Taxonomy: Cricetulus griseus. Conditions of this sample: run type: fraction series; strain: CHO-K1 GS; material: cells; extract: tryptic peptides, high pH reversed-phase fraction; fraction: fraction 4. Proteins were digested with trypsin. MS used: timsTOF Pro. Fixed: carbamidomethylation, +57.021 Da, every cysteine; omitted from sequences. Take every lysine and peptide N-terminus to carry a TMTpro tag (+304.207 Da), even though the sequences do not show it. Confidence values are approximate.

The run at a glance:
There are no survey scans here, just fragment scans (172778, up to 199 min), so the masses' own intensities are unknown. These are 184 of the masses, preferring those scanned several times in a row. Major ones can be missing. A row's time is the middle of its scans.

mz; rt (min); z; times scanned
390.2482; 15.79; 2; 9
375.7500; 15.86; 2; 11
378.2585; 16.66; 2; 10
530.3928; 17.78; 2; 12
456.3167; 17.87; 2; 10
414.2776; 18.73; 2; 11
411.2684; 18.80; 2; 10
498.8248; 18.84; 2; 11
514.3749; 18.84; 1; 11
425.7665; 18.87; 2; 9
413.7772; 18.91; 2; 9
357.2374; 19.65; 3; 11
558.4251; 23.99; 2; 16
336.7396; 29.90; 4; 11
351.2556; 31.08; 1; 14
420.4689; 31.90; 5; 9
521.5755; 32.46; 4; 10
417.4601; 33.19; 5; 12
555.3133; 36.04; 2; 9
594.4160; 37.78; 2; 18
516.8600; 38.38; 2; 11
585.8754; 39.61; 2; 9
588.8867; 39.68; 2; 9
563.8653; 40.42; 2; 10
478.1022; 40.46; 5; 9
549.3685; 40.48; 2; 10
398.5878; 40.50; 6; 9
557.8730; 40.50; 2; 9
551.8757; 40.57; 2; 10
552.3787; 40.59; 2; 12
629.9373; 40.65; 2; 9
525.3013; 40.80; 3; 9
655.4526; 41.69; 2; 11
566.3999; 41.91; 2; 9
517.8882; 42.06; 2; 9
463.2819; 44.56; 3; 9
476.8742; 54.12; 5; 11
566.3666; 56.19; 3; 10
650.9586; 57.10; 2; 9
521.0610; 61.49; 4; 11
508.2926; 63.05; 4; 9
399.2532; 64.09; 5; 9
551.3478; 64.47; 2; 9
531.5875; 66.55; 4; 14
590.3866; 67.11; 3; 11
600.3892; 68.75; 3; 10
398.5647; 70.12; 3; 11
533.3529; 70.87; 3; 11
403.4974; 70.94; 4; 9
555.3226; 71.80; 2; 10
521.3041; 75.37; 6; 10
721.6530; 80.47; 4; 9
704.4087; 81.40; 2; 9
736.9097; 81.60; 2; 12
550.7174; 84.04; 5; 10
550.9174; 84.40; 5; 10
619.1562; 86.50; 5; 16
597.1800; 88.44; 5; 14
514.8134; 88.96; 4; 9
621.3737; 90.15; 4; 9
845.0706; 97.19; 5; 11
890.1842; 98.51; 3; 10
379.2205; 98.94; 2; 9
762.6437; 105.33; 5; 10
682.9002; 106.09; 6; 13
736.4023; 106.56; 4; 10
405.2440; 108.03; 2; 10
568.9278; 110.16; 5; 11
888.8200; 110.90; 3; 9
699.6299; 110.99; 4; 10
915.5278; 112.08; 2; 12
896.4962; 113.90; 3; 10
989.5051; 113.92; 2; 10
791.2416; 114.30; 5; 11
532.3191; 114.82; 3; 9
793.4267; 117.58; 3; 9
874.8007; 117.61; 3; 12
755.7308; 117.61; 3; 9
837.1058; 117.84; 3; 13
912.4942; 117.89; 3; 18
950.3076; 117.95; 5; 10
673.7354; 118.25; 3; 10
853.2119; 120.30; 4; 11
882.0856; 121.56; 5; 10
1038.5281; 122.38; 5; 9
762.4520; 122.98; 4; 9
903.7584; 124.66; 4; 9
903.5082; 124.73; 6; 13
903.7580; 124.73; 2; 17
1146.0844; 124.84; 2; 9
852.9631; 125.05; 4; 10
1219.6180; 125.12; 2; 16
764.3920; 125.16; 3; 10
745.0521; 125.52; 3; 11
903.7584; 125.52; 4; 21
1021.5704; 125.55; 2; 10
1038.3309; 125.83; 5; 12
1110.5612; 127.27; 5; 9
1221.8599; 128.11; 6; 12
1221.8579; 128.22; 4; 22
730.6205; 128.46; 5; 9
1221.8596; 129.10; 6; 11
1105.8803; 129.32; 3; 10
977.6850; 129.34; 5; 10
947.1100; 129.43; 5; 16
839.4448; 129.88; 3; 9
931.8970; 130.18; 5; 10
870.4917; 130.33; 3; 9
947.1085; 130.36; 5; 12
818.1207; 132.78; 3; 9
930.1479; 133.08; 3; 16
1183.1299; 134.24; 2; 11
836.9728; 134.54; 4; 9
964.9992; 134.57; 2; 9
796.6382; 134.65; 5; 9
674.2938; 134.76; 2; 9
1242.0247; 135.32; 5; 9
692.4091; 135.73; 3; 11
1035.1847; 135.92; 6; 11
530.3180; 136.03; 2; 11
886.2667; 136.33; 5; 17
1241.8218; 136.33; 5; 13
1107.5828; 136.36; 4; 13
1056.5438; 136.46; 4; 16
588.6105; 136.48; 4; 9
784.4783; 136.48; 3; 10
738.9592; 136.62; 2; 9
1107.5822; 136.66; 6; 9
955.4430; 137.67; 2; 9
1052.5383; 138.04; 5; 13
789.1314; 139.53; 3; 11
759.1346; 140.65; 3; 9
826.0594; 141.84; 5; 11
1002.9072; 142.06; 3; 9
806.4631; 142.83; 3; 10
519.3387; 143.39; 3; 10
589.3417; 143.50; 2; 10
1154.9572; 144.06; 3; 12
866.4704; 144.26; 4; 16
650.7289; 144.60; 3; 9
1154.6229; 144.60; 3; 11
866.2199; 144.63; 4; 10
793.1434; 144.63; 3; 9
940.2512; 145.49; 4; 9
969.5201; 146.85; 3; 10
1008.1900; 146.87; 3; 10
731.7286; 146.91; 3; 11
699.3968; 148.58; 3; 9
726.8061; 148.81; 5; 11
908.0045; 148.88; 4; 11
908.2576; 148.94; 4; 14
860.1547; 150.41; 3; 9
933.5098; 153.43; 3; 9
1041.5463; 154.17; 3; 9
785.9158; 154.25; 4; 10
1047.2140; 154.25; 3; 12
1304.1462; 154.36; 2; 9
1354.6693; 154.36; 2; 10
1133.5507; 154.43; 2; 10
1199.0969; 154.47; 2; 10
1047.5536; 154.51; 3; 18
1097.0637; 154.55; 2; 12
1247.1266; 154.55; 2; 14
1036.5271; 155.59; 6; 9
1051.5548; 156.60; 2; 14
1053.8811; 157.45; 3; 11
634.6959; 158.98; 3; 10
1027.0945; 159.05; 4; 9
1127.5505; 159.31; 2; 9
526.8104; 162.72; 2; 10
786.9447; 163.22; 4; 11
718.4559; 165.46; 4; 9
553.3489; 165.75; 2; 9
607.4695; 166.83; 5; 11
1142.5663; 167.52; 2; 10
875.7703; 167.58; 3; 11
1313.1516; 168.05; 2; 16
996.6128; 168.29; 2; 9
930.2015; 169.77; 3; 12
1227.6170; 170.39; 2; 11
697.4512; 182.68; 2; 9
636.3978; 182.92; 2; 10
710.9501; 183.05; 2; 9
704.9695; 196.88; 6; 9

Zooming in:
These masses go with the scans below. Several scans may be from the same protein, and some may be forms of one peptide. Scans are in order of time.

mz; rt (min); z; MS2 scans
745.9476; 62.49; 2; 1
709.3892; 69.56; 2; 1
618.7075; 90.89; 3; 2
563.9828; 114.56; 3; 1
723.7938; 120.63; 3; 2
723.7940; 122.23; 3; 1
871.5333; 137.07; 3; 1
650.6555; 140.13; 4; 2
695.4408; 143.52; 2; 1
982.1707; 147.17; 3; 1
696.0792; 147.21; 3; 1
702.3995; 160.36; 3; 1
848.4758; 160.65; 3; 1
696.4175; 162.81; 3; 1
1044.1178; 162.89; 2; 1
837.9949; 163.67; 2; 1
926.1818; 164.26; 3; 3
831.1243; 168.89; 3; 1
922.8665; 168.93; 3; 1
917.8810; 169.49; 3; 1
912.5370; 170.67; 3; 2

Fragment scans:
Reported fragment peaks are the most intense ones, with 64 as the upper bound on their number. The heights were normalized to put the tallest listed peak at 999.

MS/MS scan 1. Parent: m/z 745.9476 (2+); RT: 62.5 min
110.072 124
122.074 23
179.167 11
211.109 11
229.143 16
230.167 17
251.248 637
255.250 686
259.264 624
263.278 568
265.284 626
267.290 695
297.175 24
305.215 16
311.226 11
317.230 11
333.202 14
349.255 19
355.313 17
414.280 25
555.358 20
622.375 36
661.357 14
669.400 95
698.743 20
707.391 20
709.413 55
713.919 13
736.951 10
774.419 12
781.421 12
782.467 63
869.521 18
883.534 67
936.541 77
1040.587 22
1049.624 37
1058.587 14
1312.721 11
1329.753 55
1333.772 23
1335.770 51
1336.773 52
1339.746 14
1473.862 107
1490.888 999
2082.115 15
Ions assigned: y3 622.375, y4 709.413, y6 936.541, y7 1049.624, b2 555.358, b3 669.400, b5 869.521, b7 1040.587, a1 414.280, p-H2O²⁺ 736.951, p 1490.888, Imm-H 110.072, whole tag 305.215
Call: HLNLSGNK
Probability correct: 90%
Protein: Acidic leucine-rich nuclear phosphoprotein 32 family member (Anp32b, A0A8C2LFU1)

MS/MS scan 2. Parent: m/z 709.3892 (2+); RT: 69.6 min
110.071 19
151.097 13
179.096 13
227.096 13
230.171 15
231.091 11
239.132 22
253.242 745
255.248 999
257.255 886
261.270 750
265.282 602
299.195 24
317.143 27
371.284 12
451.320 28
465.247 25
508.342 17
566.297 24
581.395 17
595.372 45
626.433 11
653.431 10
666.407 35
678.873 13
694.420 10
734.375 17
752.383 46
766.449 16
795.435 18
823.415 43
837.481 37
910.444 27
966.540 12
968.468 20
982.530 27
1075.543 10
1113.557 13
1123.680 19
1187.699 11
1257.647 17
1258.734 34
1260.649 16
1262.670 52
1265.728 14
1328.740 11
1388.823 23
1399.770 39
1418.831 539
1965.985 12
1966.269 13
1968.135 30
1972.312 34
Ions assigned: y1 451.320, y2 508.342, y3 595.372, y4 666.407, b1 465.247, b2 566.297, b3 752.383, b4 823.415, b5 910.444, b3-H2O 734.375
Call: CTWASGK
Probability correct: 90%
Protein: Vacuolar protein sorting 13C (A0A8C2M076)

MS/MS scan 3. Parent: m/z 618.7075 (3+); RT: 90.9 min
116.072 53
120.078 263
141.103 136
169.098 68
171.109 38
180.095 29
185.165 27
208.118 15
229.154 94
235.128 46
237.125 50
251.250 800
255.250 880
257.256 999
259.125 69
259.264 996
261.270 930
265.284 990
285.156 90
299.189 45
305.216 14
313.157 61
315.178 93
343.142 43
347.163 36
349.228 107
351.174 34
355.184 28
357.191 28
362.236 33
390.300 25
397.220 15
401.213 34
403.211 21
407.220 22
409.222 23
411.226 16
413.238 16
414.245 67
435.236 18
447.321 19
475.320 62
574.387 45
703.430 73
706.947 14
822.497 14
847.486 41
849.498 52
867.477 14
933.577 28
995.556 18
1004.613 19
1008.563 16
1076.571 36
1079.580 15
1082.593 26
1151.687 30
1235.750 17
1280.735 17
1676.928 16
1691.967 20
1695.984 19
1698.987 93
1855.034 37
Ions assigned: y4 414.245, y6 933.577, y7 1004.613, y8 1151.687, y9 1280.735, b1 362.236, b2 475.320, b3 574.387, b4 703.430, b7 1008.563, y4-NH3 397.220, a2 447.321, Imm-F 120.078, whole tag 305.216
Call: GIVEFASKPAAR
Probability correct: 90%
Protein: Splicing factor proline/glutamine rich (polypyrimidine tract binding protein associated) (Sfpq, A0A8C2LX33)

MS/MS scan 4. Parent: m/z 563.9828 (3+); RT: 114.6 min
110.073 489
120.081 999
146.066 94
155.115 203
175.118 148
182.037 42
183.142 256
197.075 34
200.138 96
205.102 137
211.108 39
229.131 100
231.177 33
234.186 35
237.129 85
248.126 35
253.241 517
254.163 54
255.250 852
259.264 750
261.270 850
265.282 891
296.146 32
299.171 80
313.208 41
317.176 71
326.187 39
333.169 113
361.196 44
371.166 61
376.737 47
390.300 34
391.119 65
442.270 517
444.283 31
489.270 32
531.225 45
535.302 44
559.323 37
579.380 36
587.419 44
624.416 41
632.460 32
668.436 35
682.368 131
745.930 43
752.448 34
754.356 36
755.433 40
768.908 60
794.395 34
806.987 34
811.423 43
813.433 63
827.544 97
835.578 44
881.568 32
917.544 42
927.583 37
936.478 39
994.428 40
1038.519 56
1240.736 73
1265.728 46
Ions assigned: y1 175.118, y4 535.302, y5 682.368, y6 811.423, y8 1038.519, b1 442.270, y5-NH3²⁺ 333.169, y6-NH3 794.395, a3 624.416, Imm-H 110.073, Imm-F 120.081
Call: HPINLEFFVNR
Probability correct: 45%
Protein: Vacuolar protein sorting 13C (A0A8C2M076), if the peptide is right

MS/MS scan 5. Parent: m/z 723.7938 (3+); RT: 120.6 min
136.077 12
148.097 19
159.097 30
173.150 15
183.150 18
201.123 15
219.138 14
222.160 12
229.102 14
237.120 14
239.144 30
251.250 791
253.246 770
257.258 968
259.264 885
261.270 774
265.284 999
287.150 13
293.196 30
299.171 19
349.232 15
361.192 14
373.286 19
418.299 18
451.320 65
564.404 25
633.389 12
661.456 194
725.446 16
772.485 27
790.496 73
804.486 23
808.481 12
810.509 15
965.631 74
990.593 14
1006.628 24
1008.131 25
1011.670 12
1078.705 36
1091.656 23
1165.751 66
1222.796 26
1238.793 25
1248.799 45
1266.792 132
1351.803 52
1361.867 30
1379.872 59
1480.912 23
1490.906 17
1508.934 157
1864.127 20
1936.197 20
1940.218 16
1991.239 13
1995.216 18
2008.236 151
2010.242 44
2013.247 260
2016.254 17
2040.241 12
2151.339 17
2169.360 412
Ions assigned: y1 451.320, y2 564.404, y3 661.456, y4 790.496, y7 1091.656, b1 418.299, b3 965.631, b4 1078.705, b5 1165.751, b6 1266.792, b7 1379.872, b8 1508.934, y4-H2O 772.485, b6-H2O 1248.799, b7-H2O 1361.867, b8-H2O 1490.906, a6 1238.793, p 2169.360
Call: LKDISTLEPLK
Probability correct: 45%
Alternatives: IKDLSTIEPLK, probability 45%
Mass alone cannot separate the I and L versions.
Protein: Acidic leucine-rich nuclear phosphoprotein 32 family member (Anp32b, A0A8C2LFU1)

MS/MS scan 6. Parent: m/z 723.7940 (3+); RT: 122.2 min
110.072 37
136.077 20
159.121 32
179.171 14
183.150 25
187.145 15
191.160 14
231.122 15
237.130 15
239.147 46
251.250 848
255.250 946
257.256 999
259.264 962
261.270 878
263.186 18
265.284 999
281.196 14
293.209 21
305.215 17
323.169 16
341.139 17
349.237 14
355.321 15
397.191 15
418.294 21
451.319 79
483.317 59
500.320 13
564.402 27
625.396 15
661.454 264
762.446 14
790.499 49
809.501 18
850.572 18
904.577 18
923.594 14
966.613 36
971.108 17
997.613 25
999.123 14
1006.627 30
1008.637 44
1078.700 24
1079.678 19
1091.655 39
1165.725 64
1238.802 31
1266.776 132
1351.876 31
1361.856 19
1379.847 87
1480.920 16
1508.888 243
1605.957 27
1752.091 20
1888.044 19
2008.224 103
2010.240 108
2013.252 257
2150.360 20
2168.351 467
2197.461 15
Ions assigned: y1 451.319, y2 564.402, y3 661.454, y4 790.499, y7 1091.655, y10 1752.091, b1 418.294, b3²⁺ 483.317, b4 1078.700, b5 1165.725, b6 1266.776, b7 1379.847, b8 1508.888, b9 1605.957, b6-NH3²⁺ 625.396, b7-H2O 1361.856, a7 1351.876, a8 1480.920
Call: LKDISTLEPLK
Probability correct: 45%
Alternatives: IKDLSTIEPLK, probability 45%
Mass alone cannot separate the I and L versions.
Protein: Acidic leucine-rich nuclear phosphoprotein 32 family member (Anp32b, A0A8C2LFU1)

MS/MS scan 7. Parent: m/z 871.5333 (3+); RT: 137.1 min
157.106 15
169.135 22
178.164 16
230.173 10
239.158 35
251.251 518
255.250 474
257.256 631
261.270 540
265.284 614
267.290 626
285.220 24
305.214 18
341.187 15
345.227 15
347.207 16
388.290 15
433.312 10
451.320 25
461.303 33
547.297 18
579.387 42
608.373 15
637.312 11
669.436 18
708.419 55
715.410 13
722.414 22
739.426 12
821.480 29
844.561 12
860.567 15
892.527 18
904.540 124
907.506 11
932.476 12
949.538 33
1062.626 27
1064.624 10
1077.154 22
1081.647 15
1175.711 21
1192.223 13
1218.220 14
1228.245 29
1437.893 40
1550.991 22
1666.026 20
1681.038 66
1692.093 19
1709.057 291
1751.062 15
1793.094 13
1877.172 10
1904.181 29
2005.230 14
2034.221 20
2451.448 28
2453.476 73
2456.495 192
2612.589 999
Ions assigned: y1 451.320, y4 708.419, y6 904.540, y8 1437.893, y9 1550.991, y15 2005.230, b2 461.303, b3 608.373, b5 722.414, b6 821.480, b7 892.527, b8 949.538, b9 1062.626, b10 1175.711, b12 1709.057, b15 2034.221, b17²⁺ 1081.647, a2 433.312, p 2612.589, whole tag 305.214
Call: GVFGGVAGIITKPVEGAK
Probability correct: 90%
Protein: Vacuolar protein sorting 13C (A0A8C2M076)

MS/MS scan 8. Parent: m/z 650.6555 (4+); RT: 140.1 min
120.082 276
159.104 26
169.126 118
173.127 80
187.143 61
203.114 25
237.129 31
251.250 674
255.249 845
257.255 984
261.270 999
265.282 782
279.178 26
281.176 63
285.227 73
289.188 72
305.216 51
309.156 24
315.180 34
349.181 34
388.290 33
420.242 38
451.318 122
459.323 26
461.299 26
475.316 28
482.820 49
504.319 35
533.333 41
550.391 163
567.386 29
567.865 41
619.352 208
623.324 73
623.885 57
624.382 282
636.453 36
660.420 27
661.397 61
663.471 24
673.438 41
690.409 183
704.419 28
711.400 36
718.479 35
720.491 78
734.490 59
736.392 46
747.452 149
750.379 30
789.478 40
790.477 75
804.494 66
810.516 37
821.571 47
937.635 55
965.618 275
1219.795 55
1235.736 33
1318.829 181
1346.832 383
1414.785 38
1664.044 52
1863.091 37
Ions assigned: y1 451.318, y2 550.391, y3 663.471, y4 720.491, b1 420.242, b2 533.333, b3 965.618, b6²⁺ 624.382, b7 1346.832, b8²⁺ 747.452, b12-NH3 1863.091, a3 937.635, a7 1318.829, Imm-F 120.082, whole tag 305.216
Call: DIKPANVFITATGIVK
Probability correct: 99%
Protein: NEK6-subfamily protein kinase (Nek6, G3I9D2)

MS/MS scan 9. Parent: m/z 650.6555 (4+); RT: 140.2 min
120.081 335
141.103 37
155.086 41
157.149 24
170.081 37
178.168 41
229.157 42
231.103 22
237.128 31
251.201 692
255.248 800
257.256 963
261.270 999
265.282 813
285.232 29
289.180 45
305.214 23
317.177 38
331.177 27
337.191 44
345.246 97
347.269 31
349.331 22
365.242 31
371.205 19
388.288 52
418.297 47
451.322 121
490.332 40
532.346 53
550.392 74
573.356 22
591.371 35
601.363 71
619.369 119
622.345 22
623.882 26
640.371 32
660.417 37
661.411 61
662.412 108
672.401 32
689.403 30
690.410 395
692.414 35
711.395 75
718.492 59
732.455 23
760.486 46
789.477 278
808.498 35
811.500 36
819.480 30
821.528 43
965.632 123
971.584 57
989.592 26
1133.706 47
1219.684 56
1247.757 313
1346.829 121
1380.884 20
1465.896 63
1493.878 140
Same precursor as scan 8 and at about the same time. Shared peaks include scan 8's b3, b7, y1 and y2.
Ions assigned: y1 451.322, y2 550.392, y5 821.528, b3 965.632, b5 1133.706, b6 1247.757, b7 1346.829, b8 1493.878, a8 1465.896, Imm-F 120.081, whole tag 305.214
Call: DIKPANVFITATGIVK
Probability correct: 98%
Protein: NEK6-subfamily protein kinase (Nek6, G3I9D2)
Further peaks fit a co-eluting peptide: LGGSAVISLEGKPL/3 at m/z 650.40, with b4 619.369, b5 690.410, b6 789.477, b8 989.592

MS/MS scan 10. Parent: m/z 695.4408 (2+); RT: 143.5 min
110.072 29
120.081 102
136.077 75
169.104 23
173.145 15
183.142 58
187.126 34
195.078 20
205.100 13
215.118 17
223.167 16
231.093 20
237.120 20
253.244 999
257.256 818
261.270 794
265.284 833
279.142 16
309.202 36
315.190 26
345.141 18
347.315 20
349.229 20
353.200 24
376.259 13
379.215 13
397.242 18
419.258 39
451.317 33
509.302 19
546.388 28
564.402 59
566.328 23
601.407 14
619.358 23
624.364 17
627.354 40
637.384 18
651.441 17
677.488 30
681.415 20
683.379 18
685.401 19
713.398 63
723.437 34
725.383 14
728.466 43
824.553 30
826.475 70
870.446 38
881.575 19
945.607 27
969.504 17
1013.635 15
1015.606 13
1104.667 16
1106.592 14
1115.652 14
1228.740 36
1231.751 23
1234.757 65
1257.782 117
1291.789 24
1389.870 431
Ions assigned: y2 564.402, y3 677.488, y4 824.553, y5 881.575, b2 509.302, b3 566.328, b4 713.398, b5 826.475, y2-H2O 546.388, a4 685.401, p 1389.870, Imm-F 120.081
Call: GFGFIKL
Probability correct: 25%
Protein: Splicing factor proline/glutamine rich (polypyrimidine tract binding protein associated) (Sfpq, A0A8C2LX33), if the peptide is right

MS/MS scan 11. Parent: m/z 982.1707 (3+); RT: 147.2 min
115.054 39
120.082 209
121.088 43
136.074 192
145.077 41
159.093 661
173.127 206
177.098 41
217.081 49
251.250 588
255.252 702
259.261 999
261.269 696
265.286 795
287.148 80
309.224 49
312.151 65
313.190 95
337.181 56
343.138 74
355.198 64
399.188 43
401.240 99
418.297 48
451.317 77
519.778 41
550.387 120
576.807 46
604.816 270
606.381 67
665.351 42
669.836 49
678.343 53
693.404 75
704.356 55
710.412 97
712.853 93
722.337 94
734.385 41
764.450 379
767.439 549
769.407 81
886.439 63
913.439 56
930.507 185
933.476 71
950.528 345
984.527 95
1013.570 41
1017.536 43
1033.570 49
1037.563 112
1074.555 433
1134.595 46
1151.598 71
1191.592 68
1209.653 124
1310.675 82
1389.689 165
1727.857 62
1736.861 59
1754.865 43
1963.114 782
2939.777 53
Ions assigned: y1 451.317, y2 550.387, y3 710.412, y4 767.439, y5 930.507, y6 1017.536, y7 1074.555, y10 1389.689, y13 1736.861, b1 418.297, b3 606.381, b4 693.404, b5 764.450, b6 950.528, b7 1037.563, b8 1151.598, b8-NH3 1134.595, b9-NH3 1191.592, b14-NH3 1754.865, Imm-F 120.082, Imm-Y 136.074, Imm-W 159.093
Call: ISTSAWSNGFSLDTVGSYGCVK
Probability correct: 99%
Protein: Vacuolar protein sorting 13C (A0A8C2M076)

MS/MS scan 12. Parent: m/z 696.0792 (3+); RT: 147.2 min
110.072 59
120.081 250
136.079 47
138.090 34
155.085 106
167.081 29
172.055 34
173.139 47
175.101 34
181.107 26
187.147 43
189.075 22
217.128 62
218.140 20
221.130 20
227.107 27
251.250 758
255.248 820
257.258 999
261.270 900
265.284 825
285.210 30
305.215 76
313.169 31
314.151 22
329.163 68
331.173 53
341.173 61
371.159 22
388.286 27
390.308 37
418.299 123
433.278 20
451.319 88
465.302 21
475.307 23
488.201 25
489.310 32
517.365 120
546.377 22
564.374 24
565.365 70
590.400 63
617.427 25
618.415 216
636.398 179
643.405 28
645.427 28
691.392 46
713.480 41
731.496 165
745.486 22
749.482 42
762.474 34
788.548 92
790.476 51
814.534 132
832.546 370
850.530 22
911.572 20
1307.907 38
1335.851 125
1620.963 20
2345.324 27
Ions assigned: y1 451.319, y2 565.365, y3 636.398, y4 749.482, y5 850.530, b1 418.299, b2 517.365, b3 618.415, b4 731.496, b5 832.546, b4-H2O 713.480, b5-H2O 814.534, a1 390.308, Imm-F 120.081, whole tag 305.215
Call: IVTLTPFCTIANK
Probability correct: 99%
Protein: Vacuolar protein sorting 13C (A0A8C2M076)

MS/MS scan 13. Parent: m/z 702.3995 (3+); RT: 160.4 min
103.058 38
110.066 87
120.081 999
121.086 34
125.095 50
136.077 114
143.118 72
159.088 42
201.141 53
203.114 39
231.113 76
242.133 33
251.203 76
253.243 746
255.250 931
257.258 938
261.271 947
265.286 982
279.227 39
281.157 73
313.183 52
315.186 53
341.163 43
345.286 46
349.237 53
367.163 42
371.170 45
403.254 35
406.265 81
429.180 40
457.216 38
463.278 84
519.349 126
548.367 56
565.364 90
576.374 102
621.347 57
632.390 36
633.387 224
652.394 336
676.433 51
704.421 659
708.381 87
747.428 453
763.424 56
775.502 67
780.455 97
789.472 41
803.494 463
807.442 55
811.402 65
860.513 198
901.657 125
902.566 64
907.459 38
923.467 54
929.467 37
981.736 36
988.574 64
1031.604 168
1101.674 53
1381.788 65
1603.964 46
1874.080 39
Ions assigned: y2 565.364, y3 652.394, y4 780.455, b1 406.265, b2 519.349, b3 633.387, b4 704.421, b5 803.494, b6 902.566, b7 1031.604, y4-NH3 763.424, a4 676.433, a5 775.502, Imm-F 120.081, Imm-F M+1 121.086
Call: TINAVVEFFQSNK
Probability correct: 99%
Protein: Vacuolar protein sorting 13C (A0A8C2M076)

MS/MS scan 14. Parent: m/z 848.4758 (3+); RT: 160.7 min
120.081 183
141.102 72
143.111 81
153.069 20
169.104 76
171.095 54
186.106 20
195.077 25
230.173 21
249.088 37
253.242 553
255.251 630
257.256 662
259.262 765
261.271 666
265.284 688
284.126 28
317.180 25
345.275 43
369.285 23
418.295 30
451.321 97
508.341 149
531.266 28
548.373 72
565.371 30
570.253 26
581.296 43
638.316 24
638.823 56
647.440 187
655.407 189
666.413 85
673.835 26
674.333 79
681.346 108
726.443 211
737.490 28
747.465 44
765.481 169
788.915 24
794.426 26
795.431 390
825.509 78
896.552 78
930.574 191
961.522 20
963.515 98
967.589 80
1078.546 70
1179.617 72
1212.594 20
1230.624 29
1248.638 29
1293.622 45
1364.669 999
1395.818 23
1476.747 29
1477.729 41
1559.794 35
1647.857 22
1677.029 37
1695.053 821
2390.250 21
Ions assigned: y1 451.321, y2 508.341, y3 655.407, y4 726.443, y5 825.509, y6 896.552, y7 967.589, b4 795.431, b6 963.515, b7 1078.546, b9 1293.622, b10 1364.669, b13 1647.857, b12-NH3 1559.794, PADTNA internal 570.253, Imm-F 120.081
Call: QTFNPADTNALVAAVAFGK
Probability correct: 99%
Protein: Mediator of RNA polymerase II transcription subunit 8 (Med8, A0A9J7JUH6)

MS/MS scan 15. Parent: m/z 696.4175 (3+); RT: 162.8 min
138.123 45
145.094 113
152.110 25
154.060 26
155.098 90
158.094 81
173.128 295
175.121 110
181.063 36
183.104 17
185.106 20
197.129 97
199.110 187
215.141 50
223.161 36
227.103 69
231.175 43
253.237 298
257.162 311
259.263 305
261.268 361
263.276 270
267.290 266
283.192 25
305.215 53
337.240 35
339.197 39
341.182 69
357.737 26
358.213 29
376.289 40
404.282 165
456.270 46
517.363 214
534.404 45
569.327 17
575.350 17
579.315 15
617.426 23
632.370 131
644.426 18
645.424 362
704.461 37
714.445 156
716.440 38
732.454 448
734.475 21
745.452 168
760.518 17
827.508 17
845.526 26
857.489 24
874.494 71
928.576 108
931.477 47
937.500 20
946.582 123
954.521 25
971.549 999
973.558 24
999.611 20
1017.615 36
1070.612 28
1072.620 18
Ions assigned: y1 175.121, y5 575.350, y6 632.370, y7 745.452, y8 874.494, y9 971.549, y10 1070.612, b1 404.282, b2 517.363, b3 645.424, b4 732.454, b5 845.526, b6 946.582, b7 1017.615, y1-NH3 158.094, y2-NH3 257.162, y3-NH3 358.213, y9-NH3 954.521, b4-H2O 714.445, b6-H2O 928.576, b7-H2O 999.611, a1 376.289, a3 617.426, a4 704.461, VP internal 197.129, PE internal 227.103, whole tag 305.215
Call: VLQSLTAVPELGSLTVR
Probability correct: 99%
Protein: Adenylyltransferase and sulfurtransferase MOCS3 (MOCS3, A0A8C2LH35)

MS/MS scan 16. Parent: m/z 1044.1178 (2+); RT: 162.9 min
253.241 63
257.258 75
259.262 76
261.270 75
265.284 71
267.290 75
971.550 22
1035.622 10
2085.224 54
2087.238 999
Ions assigned: y9 971.550, p-NH3²⁺ 1035.622, p 2087.238
Call: VLQSLTAVPELGSLTVR
Probability correct: 60%
Protein: Adenylyltransferase and sulfurtransferase MOCS3 (MOCS3, A0A8C2LH35), if the peptide is right

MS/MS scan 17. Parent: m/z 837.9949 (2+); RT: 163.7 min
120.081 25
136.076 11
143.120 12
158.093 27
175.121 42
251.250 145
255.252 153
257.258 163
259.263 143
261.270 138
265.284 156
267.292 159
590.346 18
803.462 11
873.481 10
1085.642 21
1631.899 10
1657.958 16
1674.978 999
Ions assigned: y1 175.121, y8 873.481, y10 1085.642, b3 590.346, y1-NH3 158.093, p 1674.978, Imm-F 120.081
Call: GLDVLGNPFGLIR
Probability correct: 85%
Protein: Vacuolar protein sorting 13C (A0A8C2M076)

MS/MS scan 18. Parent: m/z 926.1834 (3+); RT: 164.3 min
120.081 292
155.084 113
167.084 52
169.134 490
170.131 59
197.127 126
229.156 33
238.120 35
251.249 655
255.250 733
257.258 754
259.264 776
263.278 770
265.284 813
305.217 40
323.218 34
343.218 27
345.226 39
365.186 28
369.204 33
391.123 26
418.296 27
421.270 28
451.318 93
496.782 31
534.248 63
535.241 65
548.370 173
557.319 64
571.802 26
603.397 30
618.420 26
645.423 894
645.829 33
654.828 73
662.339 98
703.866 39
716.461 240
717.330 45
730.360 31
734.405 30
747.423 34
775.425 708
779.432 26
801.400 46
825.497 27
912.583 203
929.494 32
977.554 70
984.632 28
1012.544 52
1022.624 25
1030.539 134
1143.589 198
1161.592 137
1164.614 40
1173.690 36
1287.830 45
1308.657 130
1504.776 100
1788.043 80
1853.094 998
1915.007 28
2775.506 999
Ions assigned: y1 451.318, y2 548.370, y3 645.423, y3²⁺ 323.218, y4 716.461, y6 912.583, y8 1173.690, b3 662.339, b4 775.425, b6 929.494, b7 1030.539, b8 1161.592, b9 1308.657, b11 1504.776, b7-H2O 1012.544, b8-H2O 1143.589, Imm-F 120.081
Call: DNQLPGTMFPVVFNPVAPPK
Probability correct: 99%
Protein: Vacuolar protein sorting 13C (A0A8C2M076)

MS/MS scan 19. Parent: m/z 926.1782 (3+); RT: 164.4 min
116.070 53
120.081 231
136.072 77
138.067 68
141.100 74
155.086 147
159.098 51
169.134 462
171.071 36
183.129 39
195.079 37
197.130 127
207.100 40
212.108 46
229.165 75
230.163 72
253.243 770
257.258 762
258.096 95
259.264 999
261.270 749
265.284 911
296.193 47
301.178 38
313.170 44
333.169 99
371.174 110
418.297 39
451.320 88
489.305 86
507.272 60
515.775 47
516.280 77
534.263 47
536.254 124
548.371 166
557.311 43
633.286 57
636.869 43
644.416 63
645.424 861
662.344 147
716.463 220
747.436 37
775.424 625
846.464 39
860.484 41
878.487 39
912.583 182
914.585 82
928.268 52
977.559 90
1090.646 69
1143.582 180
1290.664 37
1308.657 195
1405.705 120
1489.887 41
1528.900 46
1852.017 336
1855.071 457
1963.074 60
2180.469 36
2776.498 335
The same precursor as scan 18 and at about the same time. Recurring here: scan 18's b3, b4, b9, y1, y2, y3, y4 and y6.
Ions assigned: y1 451.320, y2 548.371, y3 645.424, y4 716.463, y6 912.583, b3 662.344, b4 775.424, b9 1308.657, b10 1405.705, b8-H2O 1143.582, a4 747.436, PVVFN internal 557.311, Imm-F 120.081
Call: DNQLPGTMFPVVFNPVAPPK
Probability correct: 90%
Protein: Vacuolar protein sorting 13C (A0A8C2M076)

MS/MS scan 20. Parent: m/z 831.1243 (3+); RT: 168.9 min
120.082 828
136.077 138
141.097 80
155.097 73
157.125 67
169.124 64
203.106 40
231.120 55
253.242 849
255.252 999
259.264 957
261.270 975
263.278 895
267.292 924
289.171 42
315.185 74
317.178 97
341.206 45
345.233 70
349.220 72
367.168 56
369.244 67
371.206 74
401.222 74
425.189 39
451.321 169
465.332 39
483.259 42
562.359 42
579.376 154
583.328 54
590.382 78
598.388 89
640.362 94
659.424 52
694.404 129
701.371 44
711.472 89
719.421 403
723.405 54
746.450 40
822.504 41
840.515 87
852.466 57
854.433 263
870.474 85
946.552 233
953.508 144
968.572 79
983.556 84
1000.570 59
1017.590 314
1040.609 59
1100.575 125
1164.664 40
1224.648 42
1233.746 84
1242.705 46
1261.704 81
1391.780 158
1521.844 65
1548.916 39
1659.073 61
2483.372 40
Ions assigned: y1 451.321, y2 579.376, y3 694.404, y4 854.433, y5 953.508, y6 1100.575, b3 590.382, b4 719.421, b6 946.552, b7 1017.590, b8 1164.664, b10 1391.780, y2-NH3 562.359, b7-NH3 1000.570, b11-NH3 1521.844, Imm-F 120.082
Call: ITAELNAFNIFVCDQK
Probability correct: 99%
Protein: Vacuolar protein sorting 13C (A0A8C2M076)

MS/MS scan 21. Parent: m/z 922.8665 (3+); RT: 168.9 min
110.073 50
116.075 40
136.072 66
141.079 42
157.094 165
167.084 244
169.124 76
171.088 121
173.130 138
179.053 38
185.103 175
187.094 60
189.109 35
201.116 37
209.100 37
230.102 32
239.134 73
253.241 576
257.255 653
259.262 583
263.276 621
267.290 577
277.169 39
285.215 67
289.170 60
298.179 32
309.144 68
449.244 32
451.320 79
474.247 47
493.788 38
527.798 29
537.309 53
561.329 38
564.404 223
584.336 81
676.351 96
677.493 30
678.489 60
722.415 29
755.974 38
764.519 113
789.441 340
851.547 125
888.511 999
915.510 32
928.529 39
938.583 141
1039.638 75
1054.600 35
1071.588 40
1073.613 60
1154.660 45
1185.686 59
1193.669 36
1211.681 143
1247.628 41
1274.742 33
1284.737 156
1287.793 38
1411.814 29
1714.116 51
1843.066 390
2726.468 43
Ions assigned: y1 451.320, y2 564.404, y3 677.493, y4 764.519, y5 851.547, y6 938.583, y7 1039.638, y8 1154.660, y9 1211.681, y11 1411.814, b2 561.329, b3 676.351, b4 789.441, b5 888.511, b8 1185.686, b9 1284.737, y9-H2O 1193.669, b7-H2O 1054.600
Call: QQDIVPSLVASIGDTSSSLLK
Probability correct: 99%
Protein: Vacuolar protein sorting 13C (A0A8C2M076)

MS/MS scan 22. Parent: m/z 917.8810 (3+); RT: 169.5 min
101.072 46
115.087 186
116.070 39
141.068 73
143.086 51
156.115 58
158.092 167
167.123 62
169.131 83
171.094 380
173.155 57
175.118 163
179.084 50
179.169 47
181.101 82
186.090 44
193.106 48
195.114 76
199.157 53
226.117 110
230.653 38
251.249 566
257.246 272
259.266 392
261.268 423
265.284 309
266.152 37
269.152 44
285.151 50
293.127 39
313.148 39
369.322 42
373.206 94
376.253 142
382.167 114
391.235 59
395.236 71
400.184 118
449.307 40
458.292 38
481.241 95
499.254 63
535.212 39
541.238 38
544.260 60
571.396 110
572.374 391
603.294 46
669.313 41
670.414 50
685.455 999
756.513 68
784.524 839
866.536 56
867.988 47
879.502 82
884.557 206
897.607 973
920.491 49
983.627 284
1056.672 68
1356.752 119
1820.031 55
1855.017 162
Ions assigned: y1 175.118, y5 571.396, y8 884.557, y9 983.627, y17²⁺ 879.502, y18 1855.017, b1 376.253, b3 572.374, b4 685.455, b5 784.524, b6 897.607, y1-NH3 158.092, y8-H2O 866.536, PQ internal 226.117, PQS internal 313.148, PQSS internal 400.184, PQSSV internal 499.254, Imm-Q 101.072
Call: APVIVIPQSSVSTNAVVVDLGLIR
Probability correct: 90%
Protein: Vacuolar protein sorting 13C (A0A8C2M076)

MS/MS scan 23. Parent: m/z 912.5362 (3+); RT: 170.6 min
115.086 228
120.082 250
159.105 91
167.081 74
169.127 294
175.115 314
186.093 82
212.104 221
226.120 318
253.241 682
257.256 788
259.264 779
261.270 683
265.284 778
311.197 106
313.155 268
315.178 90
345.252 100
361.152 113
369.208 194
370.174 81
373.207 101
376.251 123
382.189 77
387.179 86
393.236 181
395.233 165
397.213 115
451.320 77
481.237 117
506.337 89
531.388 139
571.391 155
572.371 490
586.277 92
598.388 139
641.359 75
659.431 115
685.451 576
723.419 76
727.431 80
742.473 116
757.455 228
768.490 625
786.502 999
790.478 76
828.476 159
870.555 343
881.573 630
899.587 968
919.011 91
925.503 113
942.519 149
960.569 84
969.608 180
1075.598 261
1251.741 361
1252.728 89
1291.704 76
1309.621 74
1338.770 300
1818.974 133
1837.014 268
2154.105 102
Ions assigned: y5 571.391, y7 757.455, y9 969.608, y12 1251.741, y13 1338.770, y18 1837.014, y18²⁺ 919.011, b1 376.251, b3 572.371, b4 685.451, b5 786.502, b6 899.587, b5-H2O 768.490, b6-H2O 881.573, PN internal 212.104, PQ internal 226.120, SPNA internal 370.174
Call: APVITIPQSSVSPNAVIADLGLIR
Probability correct: 90%
Protein: Vacuolar protein sorting 13C (A0A8C2M076)

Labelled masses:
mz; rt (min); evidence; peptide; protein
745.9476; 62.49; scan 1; HLNLSGNK; Anp32b
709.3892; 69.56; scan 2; CTWASGK; Vacuolar protein sorting 13C (A0A8C2M076)
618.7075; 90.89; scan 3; GIVEFASKPAAR; Sfpq
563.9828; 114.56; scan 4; HPINLEFFVNR (only a guess); Vacuolar protein sorting 13C (A0A8C2M076), if the peptide is right
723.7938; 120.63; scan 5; LKDISTLEPLK (I or L uncertain); Anp32b
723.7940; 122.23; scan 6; LKDISTLEPLK (I or L uncertain); Anp32b
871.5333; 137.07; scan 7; GVFGGVAGIITKPVEGAK; Vacuolar protein sorting 13C (A0A8C2M076)
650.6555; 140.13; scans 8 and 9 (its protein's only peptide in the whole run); DIKPANVFITATGIVK; Nek6 (rests on one peptide)
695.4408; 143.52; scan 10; GFGFIKL (only a guess); Sfpq, if the peptide is right
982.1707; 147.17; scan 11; ISTSAWSNGFSLDTVGSYGCVK; Vacuolar protein sorting 13C (A0A8C2M076)
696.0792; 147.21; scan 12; IVTLTPFCTIANK; Vacuolar protein sorting 13C (A0A8C2M076)
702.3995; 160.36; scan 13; TINAVVEFFQSNK; Vacuolar protein sorting 13C (A0A8C2M076)
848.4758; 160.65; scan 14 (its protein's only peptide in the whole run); QTFNPADTNALVAAVAFGK; Med8 (rests on one peptide)
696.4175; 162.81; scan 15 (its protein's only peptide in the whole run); VLQSLTAVPELGSLTVR; MOCS3 (rests on one peptide)
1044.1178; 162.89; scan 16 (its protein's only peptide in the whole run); VLQSLTAVPELGSLTVR (uncertain); MOCS3, if the peptide is right (rests on one peptide)
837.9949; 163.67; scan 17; GLDVLGNPFGLIR; Vacuolar protein sorting 13C (A0A8C2M076)
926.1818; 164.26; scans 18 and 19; DNQLPGTMFPVVFNPVAPPK; Vacuolar protein sorting 13C (A0A8C2M076)
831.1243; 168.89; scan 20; ITAELNAFNIFVCDQK; Vacuolar protein sorting 13C (A0A8C2M076)
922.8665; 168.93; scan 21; QQDIVPSLVASIGDTSSSLLK; Vacuolar protein sorting 13C (A0A8C2M076)
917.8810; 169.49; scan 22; APVIVIPQSSVSTNAVVVDLGLIR; Vacuolar protein sorting 13C (A0A8C2M076)
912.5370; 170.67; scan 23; APVITIPQSSVSPNAVIADLGLIR; Vacuolar protein sorting 13C (A0A8C2M076)

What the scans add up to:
- Scans 1, 5 and 6: 2 peptides of Acidic leucine-rich nuclear phosphoprotein 32 family member (Anp32b, A0A8C2LFU1). These scans cover residues 92-110 of its 272 residues.
- Scans 2, 7, 11, 12, 13, 17, 18, 19, 20, 21, 22 and 23: 11 peptides of Vacuolar protein sorting 13C (A0A8C2M076). These scans cover residues 588-608, 639-651, 1241-1264, 1594-1609, 1755-1778, 2172-2178, 2809-2830, 2854-2866, 3199-3218, 3408-3420 and 3516-3533 of its 3742 residues. Scan 4 may belong here too.